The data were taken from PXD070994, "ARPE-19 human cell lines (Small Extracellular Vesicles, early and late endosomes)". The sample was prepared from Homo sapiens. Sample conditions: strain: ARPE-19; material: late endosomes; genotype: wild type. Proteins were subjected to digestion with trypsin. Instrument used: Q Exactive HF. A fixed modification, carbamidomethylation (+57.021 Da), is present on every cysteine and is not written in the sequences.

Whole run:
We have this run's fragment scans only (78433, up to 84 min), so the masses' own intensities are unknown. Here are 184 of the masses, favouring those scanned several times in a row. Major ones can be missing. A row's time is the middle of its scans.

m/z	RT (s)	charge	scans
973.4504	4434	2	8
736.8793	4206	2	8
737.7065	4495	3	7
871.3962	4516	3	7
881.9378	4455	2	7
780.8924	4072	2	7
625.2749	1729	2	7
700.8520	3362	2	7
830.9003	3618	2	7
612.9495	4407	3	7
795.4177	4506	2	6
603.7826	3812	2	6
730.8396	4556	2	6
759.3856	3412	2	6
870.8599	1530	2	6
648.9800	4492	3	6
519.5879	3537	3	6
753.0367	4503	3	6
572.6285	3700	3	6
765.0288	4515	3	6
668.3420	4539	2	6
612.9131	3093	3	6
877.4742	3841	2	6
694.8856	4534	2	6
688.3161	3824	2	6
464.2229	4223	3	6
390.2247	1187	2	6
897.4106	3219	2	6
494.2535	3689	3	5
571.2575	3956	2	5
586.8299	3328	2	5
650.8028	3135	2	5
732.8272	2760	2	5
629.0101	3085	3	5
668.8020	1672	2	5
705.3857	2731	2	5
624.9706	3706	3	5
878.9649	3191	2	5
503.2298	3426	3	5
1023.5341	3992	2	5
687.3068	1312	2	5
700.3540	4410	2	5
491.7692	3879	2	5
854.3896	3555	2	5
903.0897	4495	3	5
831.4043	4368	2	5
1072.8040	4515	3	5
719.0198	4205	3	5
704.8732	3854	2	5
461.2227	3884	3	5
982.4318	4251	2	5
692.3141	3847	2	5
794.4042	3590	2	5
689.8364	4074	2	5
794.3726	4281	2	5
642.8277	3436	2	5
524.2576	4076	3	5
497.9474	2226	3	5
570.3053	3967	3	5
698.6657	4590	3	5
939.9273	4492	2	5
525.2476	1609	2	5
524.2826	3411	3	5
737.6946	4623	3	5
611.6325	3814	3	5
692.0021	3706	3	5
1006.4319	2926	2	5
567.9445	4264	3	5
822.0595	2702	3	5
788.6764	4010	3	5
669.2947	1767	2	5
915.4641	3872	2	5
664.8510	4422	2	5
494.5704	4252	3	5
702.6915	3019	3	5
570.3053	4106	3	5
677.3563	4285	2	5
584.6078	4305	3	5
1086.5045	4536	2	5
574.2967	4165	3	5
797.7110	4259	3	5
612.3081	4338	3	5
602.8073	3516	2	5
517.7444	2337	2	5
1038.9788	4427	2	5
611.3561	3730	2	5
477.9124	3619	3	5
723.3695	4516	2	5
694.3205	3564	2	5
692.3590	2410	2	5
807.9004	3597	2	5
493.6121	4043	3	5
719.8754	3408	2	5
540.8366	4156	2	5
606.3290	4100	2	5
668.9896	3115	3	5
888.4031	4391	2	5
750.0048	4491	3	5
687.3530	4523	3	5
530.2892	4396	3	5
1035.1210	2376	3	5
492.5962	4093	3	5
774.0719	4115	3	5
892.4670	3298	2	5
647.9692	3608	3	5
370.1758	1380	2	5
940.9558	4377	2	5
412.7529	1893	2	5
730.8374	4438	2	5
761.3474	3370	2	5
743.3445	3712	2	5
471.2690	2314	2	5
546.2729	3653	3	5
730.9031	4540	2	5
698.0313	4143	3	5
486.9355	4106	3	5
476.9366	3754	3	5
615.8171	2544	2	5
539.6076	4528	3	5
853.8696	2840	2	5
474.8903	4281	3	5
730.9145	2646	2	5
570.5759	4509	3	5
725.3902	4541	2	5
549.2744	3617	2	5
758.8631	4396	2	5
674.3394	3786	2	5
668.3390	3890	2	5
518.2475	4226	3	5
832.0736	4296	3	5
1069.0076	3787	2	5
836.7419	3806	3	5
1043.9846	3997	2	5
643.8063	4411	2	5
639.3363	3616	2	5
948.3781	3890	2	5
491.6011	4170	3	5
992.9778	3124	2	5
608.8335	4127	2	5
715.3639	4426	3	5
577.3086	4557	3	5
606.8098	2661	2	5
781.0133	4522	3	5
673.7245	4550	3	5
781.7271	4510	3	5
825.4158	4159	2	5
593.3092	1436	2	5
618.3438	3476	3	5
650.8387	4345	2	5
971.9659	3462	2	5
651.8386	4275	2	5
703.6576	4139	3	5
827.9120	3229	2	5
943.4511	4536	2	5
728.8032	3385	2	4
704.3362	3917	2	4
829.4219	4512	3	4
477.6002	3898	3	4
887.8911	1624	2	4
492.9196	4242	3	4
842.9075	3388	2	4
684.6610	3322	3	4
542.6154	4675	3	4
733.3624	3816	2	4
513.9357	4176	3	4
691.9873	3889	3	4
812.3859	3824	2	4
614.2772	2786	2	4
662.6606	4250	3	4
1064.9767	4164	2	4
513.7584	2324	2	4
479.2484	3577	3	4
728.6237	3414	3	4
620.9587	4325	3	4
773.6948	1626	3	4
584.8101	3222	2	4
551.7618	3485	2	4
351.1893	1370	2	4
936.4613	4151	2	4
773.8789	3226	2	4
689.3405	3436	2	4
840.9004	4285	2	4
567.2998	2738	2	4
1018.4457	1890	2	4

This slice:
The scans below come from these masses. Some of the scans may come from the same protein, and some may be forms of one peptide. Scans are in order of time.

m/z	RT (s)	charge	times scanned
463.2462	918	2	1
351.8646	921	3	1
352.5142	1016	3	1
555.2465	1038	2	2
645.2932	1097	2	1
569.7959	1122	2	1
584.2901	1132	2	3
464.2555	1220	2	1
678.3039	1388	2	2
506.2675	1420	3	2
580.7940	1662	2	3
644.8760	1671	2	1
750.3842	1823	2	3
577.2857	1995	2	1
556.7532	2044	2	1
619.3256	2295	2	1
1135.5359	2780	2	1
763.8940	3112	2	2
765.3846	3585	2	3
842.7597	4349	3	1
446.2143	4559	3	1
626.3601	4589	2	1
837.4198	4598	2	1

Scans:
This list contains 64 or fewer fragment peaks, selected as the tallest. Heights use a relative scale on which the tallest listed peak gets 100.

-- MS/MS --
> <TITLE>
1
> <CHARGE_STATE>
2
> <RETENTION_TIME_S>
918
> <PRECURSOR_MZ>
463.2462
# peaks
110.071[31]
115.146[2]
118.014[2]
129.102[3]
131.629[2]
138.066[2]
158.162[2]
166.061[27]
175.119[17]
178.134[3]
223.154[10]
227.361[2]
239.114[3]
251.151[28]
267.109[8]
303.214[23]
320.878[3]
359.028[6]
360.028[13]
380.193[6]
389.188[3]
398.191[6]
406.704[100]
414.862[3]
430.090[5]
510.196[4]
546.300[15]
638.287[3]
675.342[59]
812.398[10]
Peptide call: IHENEKR
Posterior probability: 0.99
From: SPARC (SPARC, P09486)
Fragment assignments: 406.704 y(6)++, 675.342 y(5), 110.071 imm. H, 251.151 b(2), 303.214 y(2), 175.119 y(1), 546.300 y(4), 223.154 a(2), 812.398 y(6), 267.109 int(HE), 398.191 y(6)-NH3++, 380.193 b(3), 510.196 int(HENE), 239.114 int(HE-CO)

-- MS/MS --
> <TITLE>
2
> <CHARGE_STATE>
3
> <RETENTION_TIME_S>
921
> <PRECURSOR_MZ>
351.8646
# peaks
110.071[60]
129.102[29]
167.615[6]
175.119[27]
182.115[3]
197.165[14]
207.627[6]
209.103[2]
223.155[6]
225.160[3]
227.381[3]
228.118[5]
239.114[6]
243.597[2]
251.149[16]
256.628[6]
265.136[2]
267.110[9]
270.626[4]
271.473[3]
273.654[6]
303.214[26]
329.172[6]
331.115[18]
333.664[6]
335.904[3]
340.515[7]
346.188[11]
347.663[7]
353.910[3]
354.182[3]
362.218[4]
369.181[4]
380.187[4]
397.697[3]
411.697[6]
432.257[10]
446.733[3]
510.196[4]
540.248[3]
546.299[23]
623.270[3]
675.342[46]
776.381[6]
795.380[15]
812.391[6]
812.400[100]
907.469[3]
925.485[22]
Compared with scan 1, this peptide measures about 128.09 Da heavier. The peaks in common include that scan's y(1), y(2), y(4), y(5) and y(6).
Peptide call: KIHENEKR
Posterior probability: 0.99
From: SPARC (SPARC, P09486)
Fragment assignments: 812.400 y(6), 110.071 imm. H, 675.342 y(5), 175.119 y(1), 303.214 y(2), 546.299 y(4), 925.485 y(7), 251.149 int(IH), 795.380 y(6)-NH3, 346.188 prec-NH3+++, 432.257 y(3), 267.110 int(HE), 223.155 int(IH-CO), 273.654 y(4)++, 329.172 y(5)-H2O++, 239.114 int(HE-CO), 207.627 y(3)-H2O++, 510.196 int(HENE), 362.218 b(3)-NH3, 907.469 y(7)-H2O, 271.473 y(6)+++, 225.160 b(2)-NH3, 397.697 y(6)-H2O++

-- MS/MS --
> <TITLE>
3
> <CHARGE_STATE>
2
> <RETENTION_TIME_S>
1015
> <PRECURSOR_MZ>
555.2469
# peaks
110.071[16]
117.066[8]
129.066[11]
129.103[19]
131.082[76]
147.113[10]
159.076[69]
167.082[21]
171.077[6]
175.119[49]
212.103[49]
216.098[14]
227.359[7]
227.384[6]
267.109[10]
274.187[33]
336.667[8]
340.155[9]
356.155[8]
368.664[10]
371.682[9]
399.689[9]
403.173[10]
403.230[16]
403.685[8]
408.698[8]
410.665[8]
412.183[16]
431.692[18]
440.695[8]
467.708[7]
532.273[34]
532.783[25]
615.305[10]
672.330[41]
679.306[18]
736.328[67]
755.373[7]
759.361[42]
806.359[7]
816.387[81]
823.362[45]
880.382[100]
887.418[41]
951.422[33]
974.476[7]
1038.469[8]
Peptide call: ASAGSGM(+15.99)EEVR
Posterior probability: 0.99
From: Transmembrane protein 47 (TMEM47, Q9BQJ4)
Fragment assignments: 880.382 y(8), 816.387 y(8)-CH4SO, 131.082 a(2), 159.076 b(2), 736.328 y(6), 212.103 b(3)-H2O, 175.119 y(1), 823.362 y(7), 759.361 y(7)-CH4SO, 887.418 y(9)-CH4SO, 672.330 y(6)-CH4SO, 532.273 y(4), 274.187 y(2), 951.422 y(9), 431.692 y(8)-H2O++, 679.306 y(5), 403.230 y(3), 412.183 y(7)++, 216.098 int(SAG), 129.066 int(AG), 615.305 y(5)-CH4SO, 368.664 y(6)++, 403.173 y(7)-H2O++, 340.155 y(5)++, 356.155 b(5)-H2O, 408.698 y(8)-CH4SO++, 440.695 y(8)++, 336.667 y(6)-CH4SO++

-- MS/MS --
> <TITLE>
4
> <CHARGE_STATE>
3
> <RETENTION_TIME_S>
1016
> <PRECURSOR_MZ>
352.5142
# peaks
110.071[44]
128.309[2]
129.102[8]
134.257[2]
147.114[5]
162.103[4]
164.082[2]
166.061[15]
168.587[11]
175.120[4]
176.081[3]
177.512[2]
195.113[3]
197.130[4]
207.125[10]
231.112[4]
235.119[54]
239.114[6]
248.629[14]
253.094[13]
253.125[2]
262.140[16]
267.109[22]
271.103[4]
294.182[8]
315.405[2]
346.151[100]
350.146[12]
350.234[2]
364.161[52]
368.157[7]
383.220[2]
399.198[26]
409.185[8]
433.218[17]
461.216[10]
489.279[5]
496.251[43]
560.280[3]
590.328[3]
Peptide call: HEPPVPHDK
Posterior probability: 0.99
From: Solute carrier family 38 member 10 (SLC38A10, Q9HBR0)
Fragment assignments: 346.151 b(3)-H2O, 235.119 int(PH), 364.161 b(3), 110.071 imm. H, 496.251 y(4), 399.198 y(3), 267.109 b(2), 433.218 a(4), 262.140 y(2), 248.629 y(4)++, 253.094 int(HD), 350.146 int(PHD), 207.125 int(PH-CO), 461.216 b(4), 129.102 y(1)-H2O, 294.182 int(PPV), 239.114 a(2), 147.114 y(1), 197.130 int(PV), 231.112 b(4)++, 560.280 b(5), 195.113 int(PP)

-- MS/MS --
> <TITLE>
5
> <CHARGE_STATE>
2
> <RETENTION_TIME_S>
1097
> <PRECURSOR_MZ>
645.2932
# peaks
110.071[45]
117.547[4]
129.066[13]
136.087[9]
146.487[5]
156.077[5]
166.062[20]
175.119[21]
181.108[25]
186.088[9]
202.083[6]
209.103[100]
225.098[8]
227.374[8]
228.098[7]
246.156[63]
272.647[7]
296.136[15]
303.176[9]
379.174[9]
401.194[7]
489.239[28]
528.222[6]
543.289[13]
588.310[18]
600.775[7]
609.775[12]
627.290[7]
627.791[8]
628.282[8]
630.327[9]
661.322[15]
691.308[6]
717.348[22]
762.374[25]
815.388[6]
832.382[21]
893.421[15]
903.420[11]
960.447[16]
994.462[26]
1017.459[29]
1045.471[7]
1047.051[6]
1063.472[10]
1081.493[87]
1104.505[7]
Peptide call: GAGSGGADEVGEGAR
Posterior probability: 0.90
From: UDP-GlcNAc:betaGal beta-1,3-N-acetylglucosaminyltransferase 9 (B3GNT9, Q6UX72)
Fragment assignments: 246.156 y(2), 1017.459 y(11), 489.239 y(5), 717.348 y(7), 175.119 y(1), 832.382 y(8), 588.310 y(6), 960.447 y(10), 129.066 b(2), 903.420 y(9), 303.176 y(3), 186.088 b(3), 1104.505 y(12), 202.083 int(GSG)
Probable second peptide in the scan: AHSTMTGSGVDAR (2+, m/z 645.30): 209.103 b(2), 296.136 b(3), 528.222 b(5), 661.322 y(7), 762.374 y(8), 893.421 y(9), 994.462 y(10), 1081.493 y(11)

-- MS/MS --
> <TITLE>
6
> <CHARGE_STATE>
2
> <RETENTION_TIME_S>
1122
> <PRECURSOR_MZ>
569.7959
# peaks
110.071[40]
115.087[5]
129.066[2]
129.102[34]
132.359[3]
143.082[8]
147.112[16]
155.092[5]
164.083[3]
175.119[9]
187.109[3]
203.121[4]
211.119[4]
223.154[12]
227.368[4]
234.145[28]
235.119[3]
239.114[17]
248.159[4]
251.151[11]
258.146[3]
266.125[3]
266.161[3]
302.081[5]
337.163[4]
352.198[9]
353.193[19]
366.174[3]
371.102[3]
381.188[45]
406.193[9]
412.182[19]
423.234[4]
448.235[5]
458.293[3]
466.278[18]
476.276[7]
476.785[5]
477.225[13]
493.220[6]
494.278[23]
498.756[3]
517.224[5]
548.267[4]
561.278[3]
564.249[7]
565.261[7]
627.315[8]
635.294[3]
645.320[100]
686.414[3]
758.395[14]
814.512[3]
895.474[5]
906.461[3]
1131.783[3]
Peptide call: AATHIPAAGDSK
Posterior probability: 0.99
From: Band 4.1-like protein 5 (EPB41L5, Q9HCM4)
Fragment assignments: 645.320 y(7), 381.188 b(4), 110.071 imm. H, 129.102 y(1)-H2O, 234.145 y(2), 494.278 b(5), 353.193 a(4), 412.182 int(PAAGD), 466.278 a(5), 239.114 int(TH), 147.112 y(1), 758.395 y(8), 477.225 y(5), 223.154 int(HI-CO), 251.151 int(HI), 352.198 int(THI), 406.193 y(4), 627.315 y(7)-H2O, 143.082 b(2), 895.474 y(9), 115.087 a(2), 448.235 y(9)++, 211.119 int(TH-CO), 548.267 y(6), 423.234 int(ATHI), 266.125 y(6)-NH3++, 498.756 y(10)++, 561.278 prec-NH3++, 129.066 int(AG)

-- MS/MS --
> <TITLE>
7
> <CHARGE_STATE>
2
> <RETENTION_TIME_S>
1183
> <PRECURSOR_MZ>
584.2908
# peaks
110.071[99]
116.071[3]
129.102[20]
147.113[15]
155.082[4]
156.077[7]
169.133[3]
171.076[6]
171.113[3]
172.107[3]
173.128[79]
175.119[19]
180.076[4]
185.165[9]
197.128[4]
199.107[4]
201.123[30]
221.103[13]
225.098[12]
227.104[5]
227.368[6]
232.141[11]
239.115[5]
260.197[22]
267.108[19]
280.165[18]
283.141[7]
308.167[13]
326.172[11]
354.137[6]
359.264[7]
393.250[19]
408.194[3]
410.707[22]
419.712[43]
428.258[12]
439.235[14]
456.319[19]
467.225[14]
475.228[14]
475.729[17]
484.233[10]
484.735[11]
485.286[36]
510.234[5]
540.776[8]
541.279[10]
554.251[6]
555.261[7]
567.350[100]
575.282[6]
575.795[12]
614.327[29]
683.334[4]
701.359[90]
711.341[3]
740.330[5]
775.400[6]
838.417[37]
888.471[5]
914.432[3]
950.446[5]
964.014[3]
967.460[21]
Peptide call: SLEHSEGPVGR
Posterior probability: 0.99
From: Solute carrier family 38 member 10 (SLC38A10, Q9HBR0)
Fragment assignments: 110.071 imm. H, 701.359 y(7), 173.128 a(2), 419.712 y(8)++, 838.417 y(8), 485.286 y(5), 201.123 b(2), 614.327 y(6), 410.707 y(8)-H2O++, 967.460 y(9), 267.108 int(EH), 175.119 y(1), 475.729 y(9)-H2O++ isotope, 475.228 y(9)-H2O++, 467.225 b(4), 428.258 y(4), 225.098 int(HS), 484.735 y(9)++ isotope, 232.141 y(2), 541.279 y(10)++ isotope, 484.233 y(9)++, 540.776 y(10)++, 554.251 b(5), 575.282 prec-H2O++, 740.330 b(7), 239.115 int(EH-CO), 155.082 int(GP), 197.128 int(PV), 169.133 int(PV-CO)

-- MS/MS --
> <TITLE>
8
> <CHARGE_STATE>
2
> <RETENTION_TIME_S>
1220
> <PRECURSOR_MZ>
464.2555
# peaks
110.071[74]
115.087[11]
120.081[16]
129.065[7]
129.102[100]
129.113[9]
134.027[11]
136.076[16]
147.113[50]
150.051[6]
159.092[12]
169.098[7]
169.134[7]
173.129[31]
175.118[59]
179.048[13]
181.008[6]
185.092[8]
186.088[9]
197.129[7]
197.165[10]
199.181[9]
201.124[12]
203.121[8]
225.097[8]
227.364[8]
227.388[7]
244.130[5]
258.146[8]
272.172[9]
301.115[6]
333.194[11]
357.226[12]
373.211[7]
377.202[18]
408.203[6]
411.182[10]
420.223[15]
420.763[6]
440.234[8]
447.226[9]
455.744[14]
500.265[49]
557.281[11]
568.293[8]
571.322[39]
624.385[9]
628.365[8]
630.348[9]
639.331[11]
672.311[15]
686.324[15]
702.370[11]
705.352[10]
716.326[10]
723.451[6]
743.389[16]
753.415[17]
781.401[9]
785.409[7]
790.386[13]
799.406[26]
Peptide call: KLEHSWK
Posterior probability: 0.99
From: Phosphatidylinositol 4-phosphate 5-kinase type-1 alpha (PIP5K1A, Q99755) (or a close relative)
Fragment assignments: 129.102 y(1)-H2O, 110.071 imm. H, 147.113 y(1), 799.406 y(6), 420.223 y(3), 686.324 y(5), 455.744 prec-NH3++, 159.092 imm. W, 333.194 y(2), 557.281 y(4), 781.401 b(6)

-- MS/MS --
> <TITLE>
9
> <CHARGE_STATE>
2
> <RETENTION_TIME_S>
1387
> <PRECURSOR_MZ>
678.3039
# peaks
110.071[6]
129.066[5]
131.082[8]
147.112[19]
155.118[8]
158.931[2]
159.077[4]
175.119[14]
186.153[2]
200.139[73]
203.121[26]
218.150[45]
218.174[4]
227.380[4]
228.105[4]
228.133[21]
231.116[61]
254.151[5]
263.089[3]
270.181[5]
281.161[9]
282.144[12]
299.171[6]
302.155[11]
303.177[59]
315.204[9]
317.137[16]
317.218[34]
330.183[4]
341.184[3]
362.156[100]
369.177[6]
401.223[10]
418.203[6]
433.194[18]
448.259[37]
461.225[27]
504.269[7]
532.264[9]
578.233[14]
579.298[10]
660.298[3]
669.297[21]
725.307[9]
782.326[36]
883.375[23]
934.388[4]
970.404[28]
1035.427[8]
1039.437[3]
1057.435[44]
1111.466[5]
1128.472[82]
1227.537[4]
Peptide call: QVASSTGFCDQR
Posterior probability: 0.99
From: Dystrophin (DMD, P11532)
Fragment assignments: 1128.472 y(10), 200.139 a(2), 303.177 y(2), 1057.435 y(9), 782.326 y(6), 970.404 y(8), 883.375 y(7), 228.133 b(2), 669.297 prec-H2O++, 175.119 y(1), 578.233 y(4), 282.144 b(3)-NH3, 725.307 y(5), 281.161 b(3)-H2O, 131.082 int(AS-CO), 1035.427 b(10)-H2O, 369.177 b(4)-NH3, 299.171 b(3), 418.203 y(3), 1227.537 y(11), 159.077 int(AS), 1039.437 y(9)-H2O

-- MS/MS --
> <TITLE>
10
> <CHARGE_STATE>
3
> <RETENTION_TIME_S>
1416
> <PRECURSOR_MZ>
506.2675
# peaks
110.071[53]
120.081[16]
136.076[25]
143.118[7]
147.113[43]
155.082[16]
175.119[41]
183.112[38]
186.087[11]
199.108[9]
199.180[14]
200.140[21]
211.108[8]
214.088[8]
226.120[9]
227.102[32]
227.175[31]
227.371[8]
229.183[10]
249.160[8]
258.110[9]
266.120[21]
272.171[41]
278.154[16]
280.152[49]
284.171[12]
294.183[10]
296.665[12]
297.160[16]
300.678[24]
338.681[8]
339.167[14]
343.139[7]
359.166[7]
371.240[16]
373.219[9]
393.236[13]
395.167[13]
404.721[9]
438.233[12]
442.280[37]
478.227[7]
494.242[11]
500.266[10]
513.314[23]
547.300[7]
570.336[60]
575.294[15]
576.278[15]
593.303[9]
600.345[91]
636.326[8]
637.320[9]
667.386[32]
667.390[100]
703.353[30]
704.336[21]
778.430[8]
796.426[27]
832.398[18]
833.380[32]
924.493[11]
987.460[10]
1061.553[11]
Peptide call: QVEVHQEPGAAVPR
Posterior probability: 0.99
From: Solute carrier family 38 member 10 (SLC38A10, Q9HBR0)
Fragment assignments: 667.390 y(7), 570.336 y(6), 110.071 imm. H, 175.119 y(1), 272.171 y(2), 442.280 y(4), 227.102 int(EP), 833.380 b(7)-NH3, 703.353 b(6)-H2O, 796.426 y(8), 513.314 y(5), 200.140 a(2), 704.336 b(6)-NH3, 832.398 b(7)-H2O, 155.082 int(PG), 297.160 b(5)++, 371.240 y(3), 575.294 b(5)-H2O, 576.278 b(5)-NH3, 339.167 b(3)-H2O, 395.167 int(HQE), 438.233 b(4)-H2O, 1061.553 y(10), 924.493 y(9), 987.460 b(9)-NH3, 500.266 prec-H2O+++, 226.120 int(PGA), 199.108 int(EP-CO), 258.110 int(QE), 593.303 b(5), 211.108 b(2)-NH3, 636.326 y(12)-H2O++, 778.430 y(8)-H2O

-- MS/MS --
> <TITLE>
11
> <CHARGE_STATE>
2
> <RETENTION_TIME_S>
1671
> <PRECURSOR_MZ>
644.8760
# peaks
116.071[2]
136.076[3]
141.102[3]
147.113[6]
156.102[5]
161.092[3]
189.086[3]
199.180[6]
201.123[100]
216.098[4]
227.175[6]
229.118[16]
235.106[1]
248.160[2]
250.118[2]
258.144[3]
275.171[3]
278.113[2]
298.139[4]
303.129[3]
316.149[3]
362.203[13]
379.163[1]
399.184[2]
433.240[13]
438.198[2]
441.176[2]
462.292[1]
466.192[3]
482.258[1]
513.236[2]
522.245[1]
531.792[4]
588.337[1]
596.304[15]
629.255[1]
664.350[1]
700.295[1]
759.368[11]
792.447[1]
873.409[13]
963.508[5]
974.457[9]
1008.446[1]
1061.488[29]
Peptide call: LLVGNKSDLTTK
Posterior probability: 0.90
From: Ras-related protein Rab-1B (RAB1B, Q9H0U4) (or a close relative)
Fragment assignments: 199.180 a(2), 147.113 y(1), 227.175 b(2), 963.508 y(9), 531.792 y(10)++, 248.160 y(2), 482.258 y(9)++, 588.337 y(11)++, 664.350 y(6), 792.447 y(7), 462.292 y(4)
Probable second peptide in the scan: DISTNYYASQK (2+, m/z 645.30): 229.118 b(2), 275.171 y(2), 316.149 b(3), 362.203 y(3), 433.240 y(4), 596.304 y(5), 759.368 y(6), 873.409 y(7), 974.457 y(8), 1061.488 y(9)

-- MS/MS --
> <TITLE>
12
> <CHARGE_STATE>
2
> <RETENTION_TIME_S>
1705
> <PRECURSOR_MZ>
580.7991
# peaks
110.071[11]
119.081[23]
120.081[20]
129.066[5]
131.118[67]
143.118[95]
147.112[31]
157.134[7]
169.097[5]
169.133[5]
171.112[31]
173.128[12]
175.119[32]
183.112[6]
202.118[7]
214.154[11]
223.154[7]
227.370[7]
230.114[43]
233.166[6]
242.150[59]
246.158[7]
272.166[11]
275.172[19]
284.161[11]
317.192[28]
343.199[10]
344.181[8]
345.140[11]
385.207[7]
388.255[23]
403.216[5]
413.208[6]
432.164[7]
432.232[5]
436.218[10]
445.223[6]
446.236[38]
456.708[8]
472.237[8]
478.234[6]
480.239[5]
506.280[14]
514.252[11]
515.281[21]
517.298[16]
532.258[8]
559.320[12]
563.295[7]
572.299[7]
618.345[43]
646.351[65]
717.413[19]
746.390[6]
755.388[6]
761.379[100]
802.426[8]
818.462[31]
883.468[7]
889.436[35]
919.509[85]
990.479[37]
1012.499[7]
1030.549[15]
Peptide call: GITQDSIEAAR
Posterior probability: 0.99
From: Protein phosphatase 1 regulatory subunit 16A (PPP1R16A, Q96I34)
Fragment assignments: 761.379 y(7), 143.118 a(2), 646.351 y(6), 446.236 y(4), 990.479 y(9), 889.436 y(8), 175.119 y(1), 171.112 b(2), 317.192 y(3), 559.320 y(5), 345.140 int(TQD), 436.218 y(8)-H2O++, 385.207 int(IEAA), 246.158 y(2), 445.223 y(8)++
Probable second peptide in the scan: IQTTVTELQK (2+, m/z 580.83): 147.112 y(1), 242.150 b(2), 275.172 y(2), 343.199 b(3), 388.255 y(3), 517.298 y(4), 618.345 y(5), 717.413 y(6), 818.462 y(7), 919.509 y(8)

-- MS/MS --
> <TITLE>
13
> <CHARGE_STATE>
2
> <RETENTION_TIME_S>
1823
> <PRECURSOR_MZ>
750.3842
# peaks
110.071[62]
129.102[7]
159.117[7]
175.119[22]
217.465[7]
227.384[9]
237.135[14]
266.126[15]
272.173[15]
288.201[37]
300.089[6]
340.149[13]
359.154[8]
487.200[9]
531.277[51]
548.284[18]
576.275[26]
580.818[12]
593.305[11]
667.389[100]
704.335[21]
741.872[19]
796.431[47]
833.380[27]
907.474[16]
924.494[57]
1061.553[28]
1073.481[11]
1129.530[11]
Relative to scan 10, the neutral mass is about 17.03 Da lighter. Recurring here: scan 10's y(1), y(2), y(7), y(8), y(9) and y(10). Moved by the same mass: that scan's b(5) to 576.275.
Peptide call: (-17.03)-QVEVHQEPGAAVPR
Posterior probability: 0.99
From: Solute carrier family 38 member 10 (SLC38A10, Q9HBR0)
Fragment assignments: 667.389 y(7), 110.071 imm. H, 924.494 y(9), 531.277 y(10)++, 796.431 y(8), 1061.553 y(10), 833.380 b(7), 576.275 b(5), 175.119 y(1), 704.335 b(6), 741.872 prec-NH3++, 548.284 a(5), 907.474 y(9)-NH3, 266.126 int(HQ), 272.173 y(2), 237.135 int(VH), 340.149 b(3), 580.818 y(11)++, 1129.530 b(11)

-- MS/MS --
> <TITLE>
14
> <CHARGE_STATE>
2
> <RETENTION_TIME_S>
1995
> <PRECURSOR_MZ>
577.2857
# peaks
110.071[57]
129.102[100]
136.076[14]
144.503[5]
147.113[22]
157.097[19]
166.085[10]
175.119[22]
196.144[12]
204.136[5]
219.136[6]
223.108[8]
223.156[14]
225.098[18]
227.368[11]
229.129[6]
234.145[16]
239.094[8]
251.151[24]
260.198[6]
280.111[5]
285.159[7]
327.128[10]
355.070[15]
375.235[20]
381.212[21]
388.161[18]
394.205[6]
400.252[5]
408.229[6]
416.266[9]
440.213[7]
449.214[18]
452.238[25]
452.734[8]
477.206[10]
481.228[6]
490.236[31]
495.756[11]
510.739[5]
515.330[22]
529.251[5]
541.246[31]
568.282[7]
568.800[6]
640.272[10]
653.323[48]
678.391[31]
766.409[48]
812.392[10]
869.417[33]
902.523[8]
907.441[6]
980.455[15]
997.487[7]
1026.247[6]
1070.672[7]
Peptide call: GVQGGTLCFSK
Posterior probability: 0.99
From: Ceramide glucosyltransferase (UGCG, Q16739)
Fragment assignments: 129.102 a(2), 869.417 y(8), 490.236 y(9)-H2O++, 541.246 y(4), 147.113 y(1), 381.212 y(3), 157.097 b(2), 234.145 y(2), 980.455 y(9)-NH3, 812.392 y(7), 285.159 b(3), 997.487 y(9), 568.282 prec-H2O++

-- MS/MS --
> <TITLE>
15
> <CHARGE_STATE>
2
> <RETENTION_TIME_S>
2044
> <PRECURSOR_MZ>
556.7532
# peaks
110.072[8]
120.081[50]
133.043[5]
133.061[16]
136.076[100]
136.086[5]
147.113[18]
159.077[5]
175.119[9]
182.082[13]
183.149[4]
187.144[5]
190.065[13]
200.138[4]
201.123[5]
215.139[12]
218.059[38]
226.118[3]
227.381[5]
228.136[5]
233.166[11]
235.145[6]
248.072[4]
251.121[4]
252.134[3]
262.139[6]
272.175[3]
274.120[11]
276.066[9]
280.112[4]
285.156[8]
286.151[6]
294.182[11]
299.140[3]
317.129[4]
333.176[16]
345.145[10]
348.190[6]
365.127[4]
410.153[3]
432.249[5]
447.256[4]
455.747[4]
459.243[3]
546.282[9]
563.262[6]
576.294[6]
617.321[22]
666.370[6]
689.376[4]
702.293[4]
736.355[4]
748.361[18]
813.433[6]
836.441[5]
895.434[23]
Peptide call: GCFMANVADK
Posterior probability: 0.90
From: D-glucuronyl C5-epimerase (GLCE, O94923)
Fragment assignments: 120.081 imm. F, 218.059 b(2), 895.434 y(8), 617.321 y(6), 748.361 y(7), 147.113 y(1), 333.176 y(3), 190.065 a(2), 546.282 y(5), 285.156 int(ANV), 262.139 y(2), 133.043 imm. C(cam), 432.249 y(4), 365.127 b(3), 317.129 int(MAN)

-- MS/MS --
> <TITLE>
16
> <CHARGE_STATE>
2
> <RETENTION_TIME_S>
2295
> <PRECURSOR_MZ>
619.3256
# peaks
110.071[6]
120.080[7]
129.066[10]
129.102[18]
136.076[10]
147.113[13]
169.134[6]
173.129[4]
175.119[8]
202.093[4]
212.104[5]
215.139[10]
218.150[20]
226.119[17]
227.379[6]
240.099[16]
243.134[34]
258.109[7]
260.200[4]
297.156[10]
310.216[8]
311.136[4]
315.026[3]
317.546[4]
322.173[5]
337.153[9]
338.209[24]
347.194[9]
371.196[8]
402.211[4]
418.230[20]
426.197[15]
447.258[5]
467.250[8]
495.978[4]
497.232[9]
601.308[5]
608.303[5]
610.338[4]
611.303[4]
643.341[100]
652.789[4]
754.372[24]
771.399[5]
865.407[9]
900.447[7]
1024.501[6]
Peptide call: (-17.03)-QLLEQPQAEAK
Posterior probability: 0.99
From: Dystrophin (DMD, P11532)
Fragment assignments: 643.341 y(6), 243.134 int(LE), 754.372 y(7)-NH3, 338.209 b(3), 418.230 y(4), 218.150 y(2), 129.102 y(1)-H2O, 226.119 int(QP), 240.099 int(EQ-H2O), 426.197 int(PQAE), 147.113 y(1), 297.156 int(PQA), 215.139 int(LE-CO), 347.194 y(3), 497.232 int(PQAEA), 371.196 int(LEQ), 467.250 b(4), 310.216 a(3), 900.447 y(8), 258.109 int(EQ), 771.399 y(7), 322.173 y(6)++

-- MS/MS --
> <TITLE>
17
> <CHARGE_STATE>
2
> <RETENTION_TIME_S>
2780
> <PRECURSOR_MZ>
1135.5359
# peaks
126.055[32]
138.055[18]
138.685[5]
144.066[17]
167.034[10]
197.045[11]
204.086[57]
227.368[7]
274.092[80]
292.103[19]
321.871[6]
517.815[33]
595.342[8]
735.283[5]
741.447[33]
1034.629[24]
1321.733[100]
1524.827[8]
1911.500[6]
Peptide call: no reliable match

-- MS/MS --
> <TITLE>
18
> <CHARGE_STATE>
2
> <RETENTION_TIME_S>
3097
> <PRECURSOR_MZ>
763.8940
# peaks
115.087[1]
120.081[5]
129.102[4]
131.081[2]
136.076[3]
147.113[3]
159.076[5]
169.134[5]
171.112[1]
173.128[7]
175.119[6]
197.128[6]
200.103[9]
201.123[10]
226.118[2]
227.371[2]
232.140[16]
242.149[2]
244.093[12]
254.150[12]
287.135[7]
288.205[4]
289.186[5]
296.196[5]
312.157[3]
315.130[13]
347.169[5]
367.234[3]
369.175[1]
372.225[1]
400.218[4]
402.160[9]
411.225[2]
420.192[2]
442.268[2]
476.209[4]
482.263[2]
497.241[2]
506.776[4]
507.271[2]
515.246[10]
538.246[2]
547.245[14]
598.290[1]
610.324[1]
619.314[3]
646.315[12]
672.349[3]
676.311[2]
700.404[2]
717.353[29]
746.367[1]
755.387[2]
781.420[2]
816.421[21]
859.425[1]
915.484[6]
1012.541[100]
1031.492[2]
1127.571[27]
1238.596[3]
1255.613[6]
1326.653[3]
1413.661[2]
Peptide call: LSAQDPVVAVAEDGR
Posterior probability: 0.99
From: Solute carrier family 38 member 10 (SLC38A10, Q9HBR0)
Fragment assignments: 1012.541 y(10), 717.353 y(7), 1127.571 y(11), 816.421 y(8), 232.140 y(2), 547.245 y(5), 315.130 int(AQD), 254.150 b(3)-H2O, 646.315 y(6), 244.093 int(QD), 201.123 b(2), 515.246 b(5), 402.160 int(SAQD), 200.103 int(AQ), 287.135 int(SAQ), 173.128 a(2), 915.484 y(9), 175.119 y(1), 197.128 int(PV), 296.196 int(PVV), 159.076 int(SA), 347.169 y(3), 169.134 int(PV-CO), 400.218 b(4), 476.209 y(4), 506.776 y(10)++, 312.157 int(DPV), 1238.596 y(12)-NH3, 367.234 int(PVVA), 1326.653 y(13), 619.314 y(12)-H2O++, 131.081 int(SA-CO), 411.225 int(DPVV), 242.149 int(AVA), 755.387 prec-NH3++, 372.225 a(4), 171.112 int(VA)

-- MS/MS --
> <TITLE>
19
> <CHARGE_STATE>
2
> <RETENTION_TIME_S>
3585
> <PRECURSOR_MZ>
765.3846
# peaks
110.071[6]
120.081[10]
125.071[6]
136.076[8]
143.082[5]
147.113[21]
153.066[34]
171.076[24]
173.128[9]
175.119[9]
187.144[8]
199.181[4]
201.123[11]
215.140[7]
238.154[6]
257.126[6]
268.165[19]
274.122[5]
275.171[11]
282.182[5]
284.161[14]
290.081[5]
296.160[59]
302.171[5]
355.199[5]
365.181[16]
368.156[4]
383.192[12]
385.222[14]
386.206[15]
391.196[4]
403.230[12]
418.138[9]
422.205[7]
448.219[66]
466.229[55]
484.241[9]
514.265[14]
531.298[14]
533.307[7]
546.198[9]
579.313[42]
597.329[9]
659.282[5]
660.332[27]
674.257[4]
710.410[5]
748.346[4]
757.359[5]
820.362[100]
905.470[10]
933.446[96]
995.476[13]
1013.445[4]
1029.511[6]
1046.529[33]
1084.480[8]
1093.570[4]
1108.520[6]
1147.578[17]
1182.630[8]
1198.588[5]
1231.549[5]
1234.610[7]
Peptide call: (-17.03)-QALSTLLCEQQQK
Posterior probability: 0.99
From: Solute carrier family 38 member 10 (SLC38A10, Q9HBR0)
Fragment assignments: 820.362 y(6), 933.446 y(7), 296.160 b(3), 466.229 b(5)-H2O, 579.313 b(6)-H2O, 1046.529 y(8), 660.332 y(5), 147.113 y(1), 268.165 a(3), 1147.578 y(9), 365.181 b(4)-H2O, 386.206 y(3)-NH3, 514.265 y(4)-NH3, 385.222 y(3)-H2O, 284.161 int(LST-H2O), 403.230 y(3), 383.192 b(4), 201.123 int(LS), 275.171 y(2), 546.198 int(CEQQ), 418.138 int(CEQ), 484.241 b(5), 173.128 int(LS-CO), 597.329 b(6), 187.144 int(TL-CO), 215.140 int(TL), 1234.610 y(10), 257.126 int(QQ), 1029.511 y(8)-NH3, 290.081 int(CE), 274.122 int(LC), 302.171 int(LST), 710.410 b(7), 355.199 a(4)

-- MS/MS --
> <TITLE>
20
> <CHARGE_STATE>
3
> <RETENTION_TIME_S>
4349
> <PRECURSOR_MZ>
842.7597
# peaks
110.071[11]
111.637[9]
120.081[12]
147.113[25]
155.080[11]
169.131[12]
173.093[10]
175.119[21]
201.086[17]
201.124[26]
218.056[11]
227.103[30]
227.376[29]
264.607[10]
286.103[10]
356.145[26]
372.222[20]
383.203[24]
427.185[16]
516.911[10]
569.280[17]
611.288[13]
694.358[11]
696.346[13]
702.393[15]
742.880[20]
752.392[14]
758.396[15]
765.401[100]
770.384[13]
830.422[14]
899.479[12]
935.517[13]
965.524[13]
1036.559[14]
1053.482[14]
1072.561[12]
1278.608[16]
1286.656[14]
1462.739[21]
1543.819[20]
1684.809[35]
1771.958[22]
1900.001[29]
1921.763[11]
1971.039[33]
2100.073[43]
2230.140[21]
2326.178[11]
Peptide call: EAPEEAQLDRPGQGIAVPVGEAHR
Posterior probability: 0.90
From: Solute carrier family 38 member 10 (SLC38A10, Q9HBR0)
Fragment assignments: 765.401 y(7), 2100.073 y(20), 1971.039 y(19), 227.103 int(PE), 1900.001 y(18), 356.145 int(PEE), 383.203 y(7)++, 1771.958 y(17), 175.119 y(1), 1543.819 y(15), 569.280 y(5), 201.086 b(2), 427.185 b(4), 935.517 y(9), 155.080 int(PG), 2326.178 y(22), 110.071 imm. H, 173.093 a(2)

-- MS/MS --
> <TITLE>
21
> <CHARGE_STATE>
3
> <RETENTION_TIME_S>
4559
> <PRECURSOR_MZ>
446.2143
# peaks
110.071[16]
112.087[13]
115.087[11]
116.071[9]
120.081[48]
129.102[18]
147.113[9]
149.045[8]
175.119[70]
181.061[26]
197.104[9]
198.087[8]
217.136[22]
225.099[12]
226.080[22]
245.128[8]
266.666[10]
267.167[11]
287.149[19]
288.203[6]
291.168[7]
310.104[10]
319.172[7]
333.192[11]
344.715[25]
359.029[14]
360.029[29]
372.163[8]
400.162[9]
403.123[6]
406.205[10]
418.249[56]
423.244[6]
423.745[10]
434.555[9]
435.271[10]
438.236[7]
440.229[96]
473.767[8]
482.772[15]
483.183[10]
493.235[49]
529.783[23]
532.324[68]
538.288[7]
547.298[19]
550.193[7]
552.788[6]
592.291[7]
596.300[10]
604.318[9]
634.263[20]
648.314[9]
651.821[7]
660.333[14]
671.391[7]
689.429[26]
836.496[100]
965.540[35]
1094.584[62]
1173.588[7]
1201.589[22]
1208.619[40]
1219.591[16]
Peptide call: SFHFDPLSSGSR
Posterior probability: 0.99
From: Palmitoyltransferase ZDHHC5 (ZDHHC5, Q9C0B5)
Fragment assignments: 175.119 y(1), 493.235 y(5), 120.081 imm. F, 634.263 b(5), 110.071 imm. H, 112.087 imm. R-NH3, 406.205 y(4), 372.163 b(3), 319.172 y(3)

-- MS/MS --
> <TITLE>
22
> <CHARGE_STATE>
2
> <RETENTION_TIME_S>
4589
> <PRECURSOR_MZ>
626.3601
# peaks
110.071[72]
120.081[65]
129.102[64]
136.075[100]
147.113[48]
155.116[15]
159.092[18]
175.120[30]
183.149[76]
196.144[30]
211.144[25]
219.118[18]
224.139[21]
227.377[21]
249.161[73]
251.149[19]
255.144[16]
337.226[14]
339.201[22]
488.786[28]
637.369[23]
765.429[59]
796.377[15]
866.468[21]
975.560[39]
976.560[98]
Peptide call: unidentified

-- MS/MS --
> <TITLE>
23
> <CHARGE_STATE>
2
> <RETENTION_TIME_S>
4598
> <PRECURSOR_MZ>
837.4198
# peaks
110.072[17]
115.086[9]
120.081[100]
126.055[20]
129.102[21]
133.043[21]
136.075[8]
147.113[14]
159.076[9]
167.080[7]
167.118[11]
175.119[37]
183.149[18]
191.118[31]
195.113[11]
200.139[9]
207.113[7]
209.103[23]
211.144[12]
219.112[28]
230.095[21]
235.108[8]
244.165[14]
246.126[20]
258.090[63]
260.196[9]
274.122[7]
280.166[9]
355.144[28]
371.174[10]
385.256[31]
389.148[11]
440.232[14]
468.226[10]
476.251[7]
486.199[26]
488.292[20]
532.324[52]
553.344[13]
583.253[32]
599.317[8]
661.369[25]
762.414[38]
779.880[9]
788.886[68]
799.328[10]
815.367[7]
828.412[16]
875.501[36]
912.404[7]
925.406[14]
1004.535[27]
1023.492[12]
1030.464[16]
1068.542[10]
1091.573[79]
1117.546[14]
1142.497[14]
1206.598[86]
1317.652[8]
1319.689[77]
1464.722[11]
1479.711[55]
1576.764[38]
Peptide call: PPCLDSELTEFPLR
Posterior probability: 0.90
From: SPARC (SPARC, P09486)
Fragment assignments: 120.081 imm. F, 1206.598 y(10), 1091.573 y(9), 1319.689 y(11), 788.886 y(13)++, 258.090 int(PC), 1479.711 y(12), 532.324 y(4), 1576.764 y(13), 762.414 y(6), 175.119 y(1), 875.501 y(7), 583.253 b(5), 385.256 y(3), 355.144 b(3), 1004.535 y(8), 486.199 int(PCLD), 661.369 y(5), 230.095 int(PC-CO), 133.043 imm. C(cam), 246.126 int(CL-CO), 183.149 int(PL-CO), 828.412 prec-H2O++, 440.232 a(4), 1142.497 b(10), 211.144 int(PL), 167.118 a(2), 389.148 int(CLD), 195.113 b(2), 799.328 b(7), 468.226 b(4), 371.174 int(PCL), 779.880 y(13)-H2O++, 274.122 int(CL), 912.404 b(8)

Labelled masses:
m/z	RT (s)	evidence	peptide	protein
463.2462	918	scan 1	IHENEKR	SPARC
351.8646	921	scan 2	KIHENEKR	SPARC
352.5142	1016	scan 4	HEPPVPHDK	SLC38A10
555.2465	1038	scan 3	ASAGSGM(+15.99)EEVR	TMEM47
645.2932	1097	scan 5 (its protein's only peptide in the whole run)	GAGSGGADEVGEGAR	B3GNT9 (rests on one peptide)
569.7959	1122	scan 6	AATHIPAAGDSK	EPB41L5
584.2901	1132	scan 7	SLEHSEGPVGR	SLC38A10
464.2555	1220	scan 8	KLEHSWK	PIP5K1A (or a close relative)
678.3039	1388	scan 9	QVASSTGFCDQR	DMD
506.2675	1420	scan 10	QVEVHQEPGAAVPR	SLC38A10
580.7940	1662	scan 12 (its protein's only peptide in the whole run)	GITQDSIEAAR	PPP1R16A (rests on one peptide)
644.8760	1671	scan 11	LLVGNKSDLTTK	RAB1B (or a close relative)
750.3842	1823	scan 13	(-17.03)-QVEVHQEPGAAVPR	SLC38A10
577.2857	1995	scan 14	GVQGGTLCFSK	UGCG
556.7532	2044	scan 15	GCFMANVADK	GLCE
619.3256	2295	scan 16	(-17.03)-QLLEQPQAEAK	DMD
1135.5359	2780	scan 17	unassigned	-
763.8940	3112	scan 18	LSAQDPVVAVAEDGR	SLC38A10
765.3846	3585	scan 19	(-17.03)-QALSTLLCEQQQK	SLC38A10
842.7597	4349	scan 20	EAPEEAQLDRPGQGIAVPVGEAHR	SLC38A10
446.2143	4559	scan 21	SFHFDPLSSGSR	ZDHHC5
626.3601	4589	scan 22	unassigned	-
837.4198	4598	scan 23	PPCLDSELTEFPLR	SPARC

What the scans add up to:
- Scans 1, 2 and 23: 3 peptides of SPARC (SPARC, P09486). These scans cover residues 153-166 and 198-205 of its 303 residues.
- Scans 4, 7, 10, 13, 18, 19 and 20: 6 peptides of Solute carrier family 38 member 10 (SLC38A10, Q9HBR0). These scans cover residues 294-306, 428-442, 473-505, 747-760 and 802-812 of its 1119 residues.
- Scans 9 and 16: 2 peptides of Dystrophin (DMD, P11532). These scans cover residues 3221-3232 and 3595-3605 of its 3685 residues.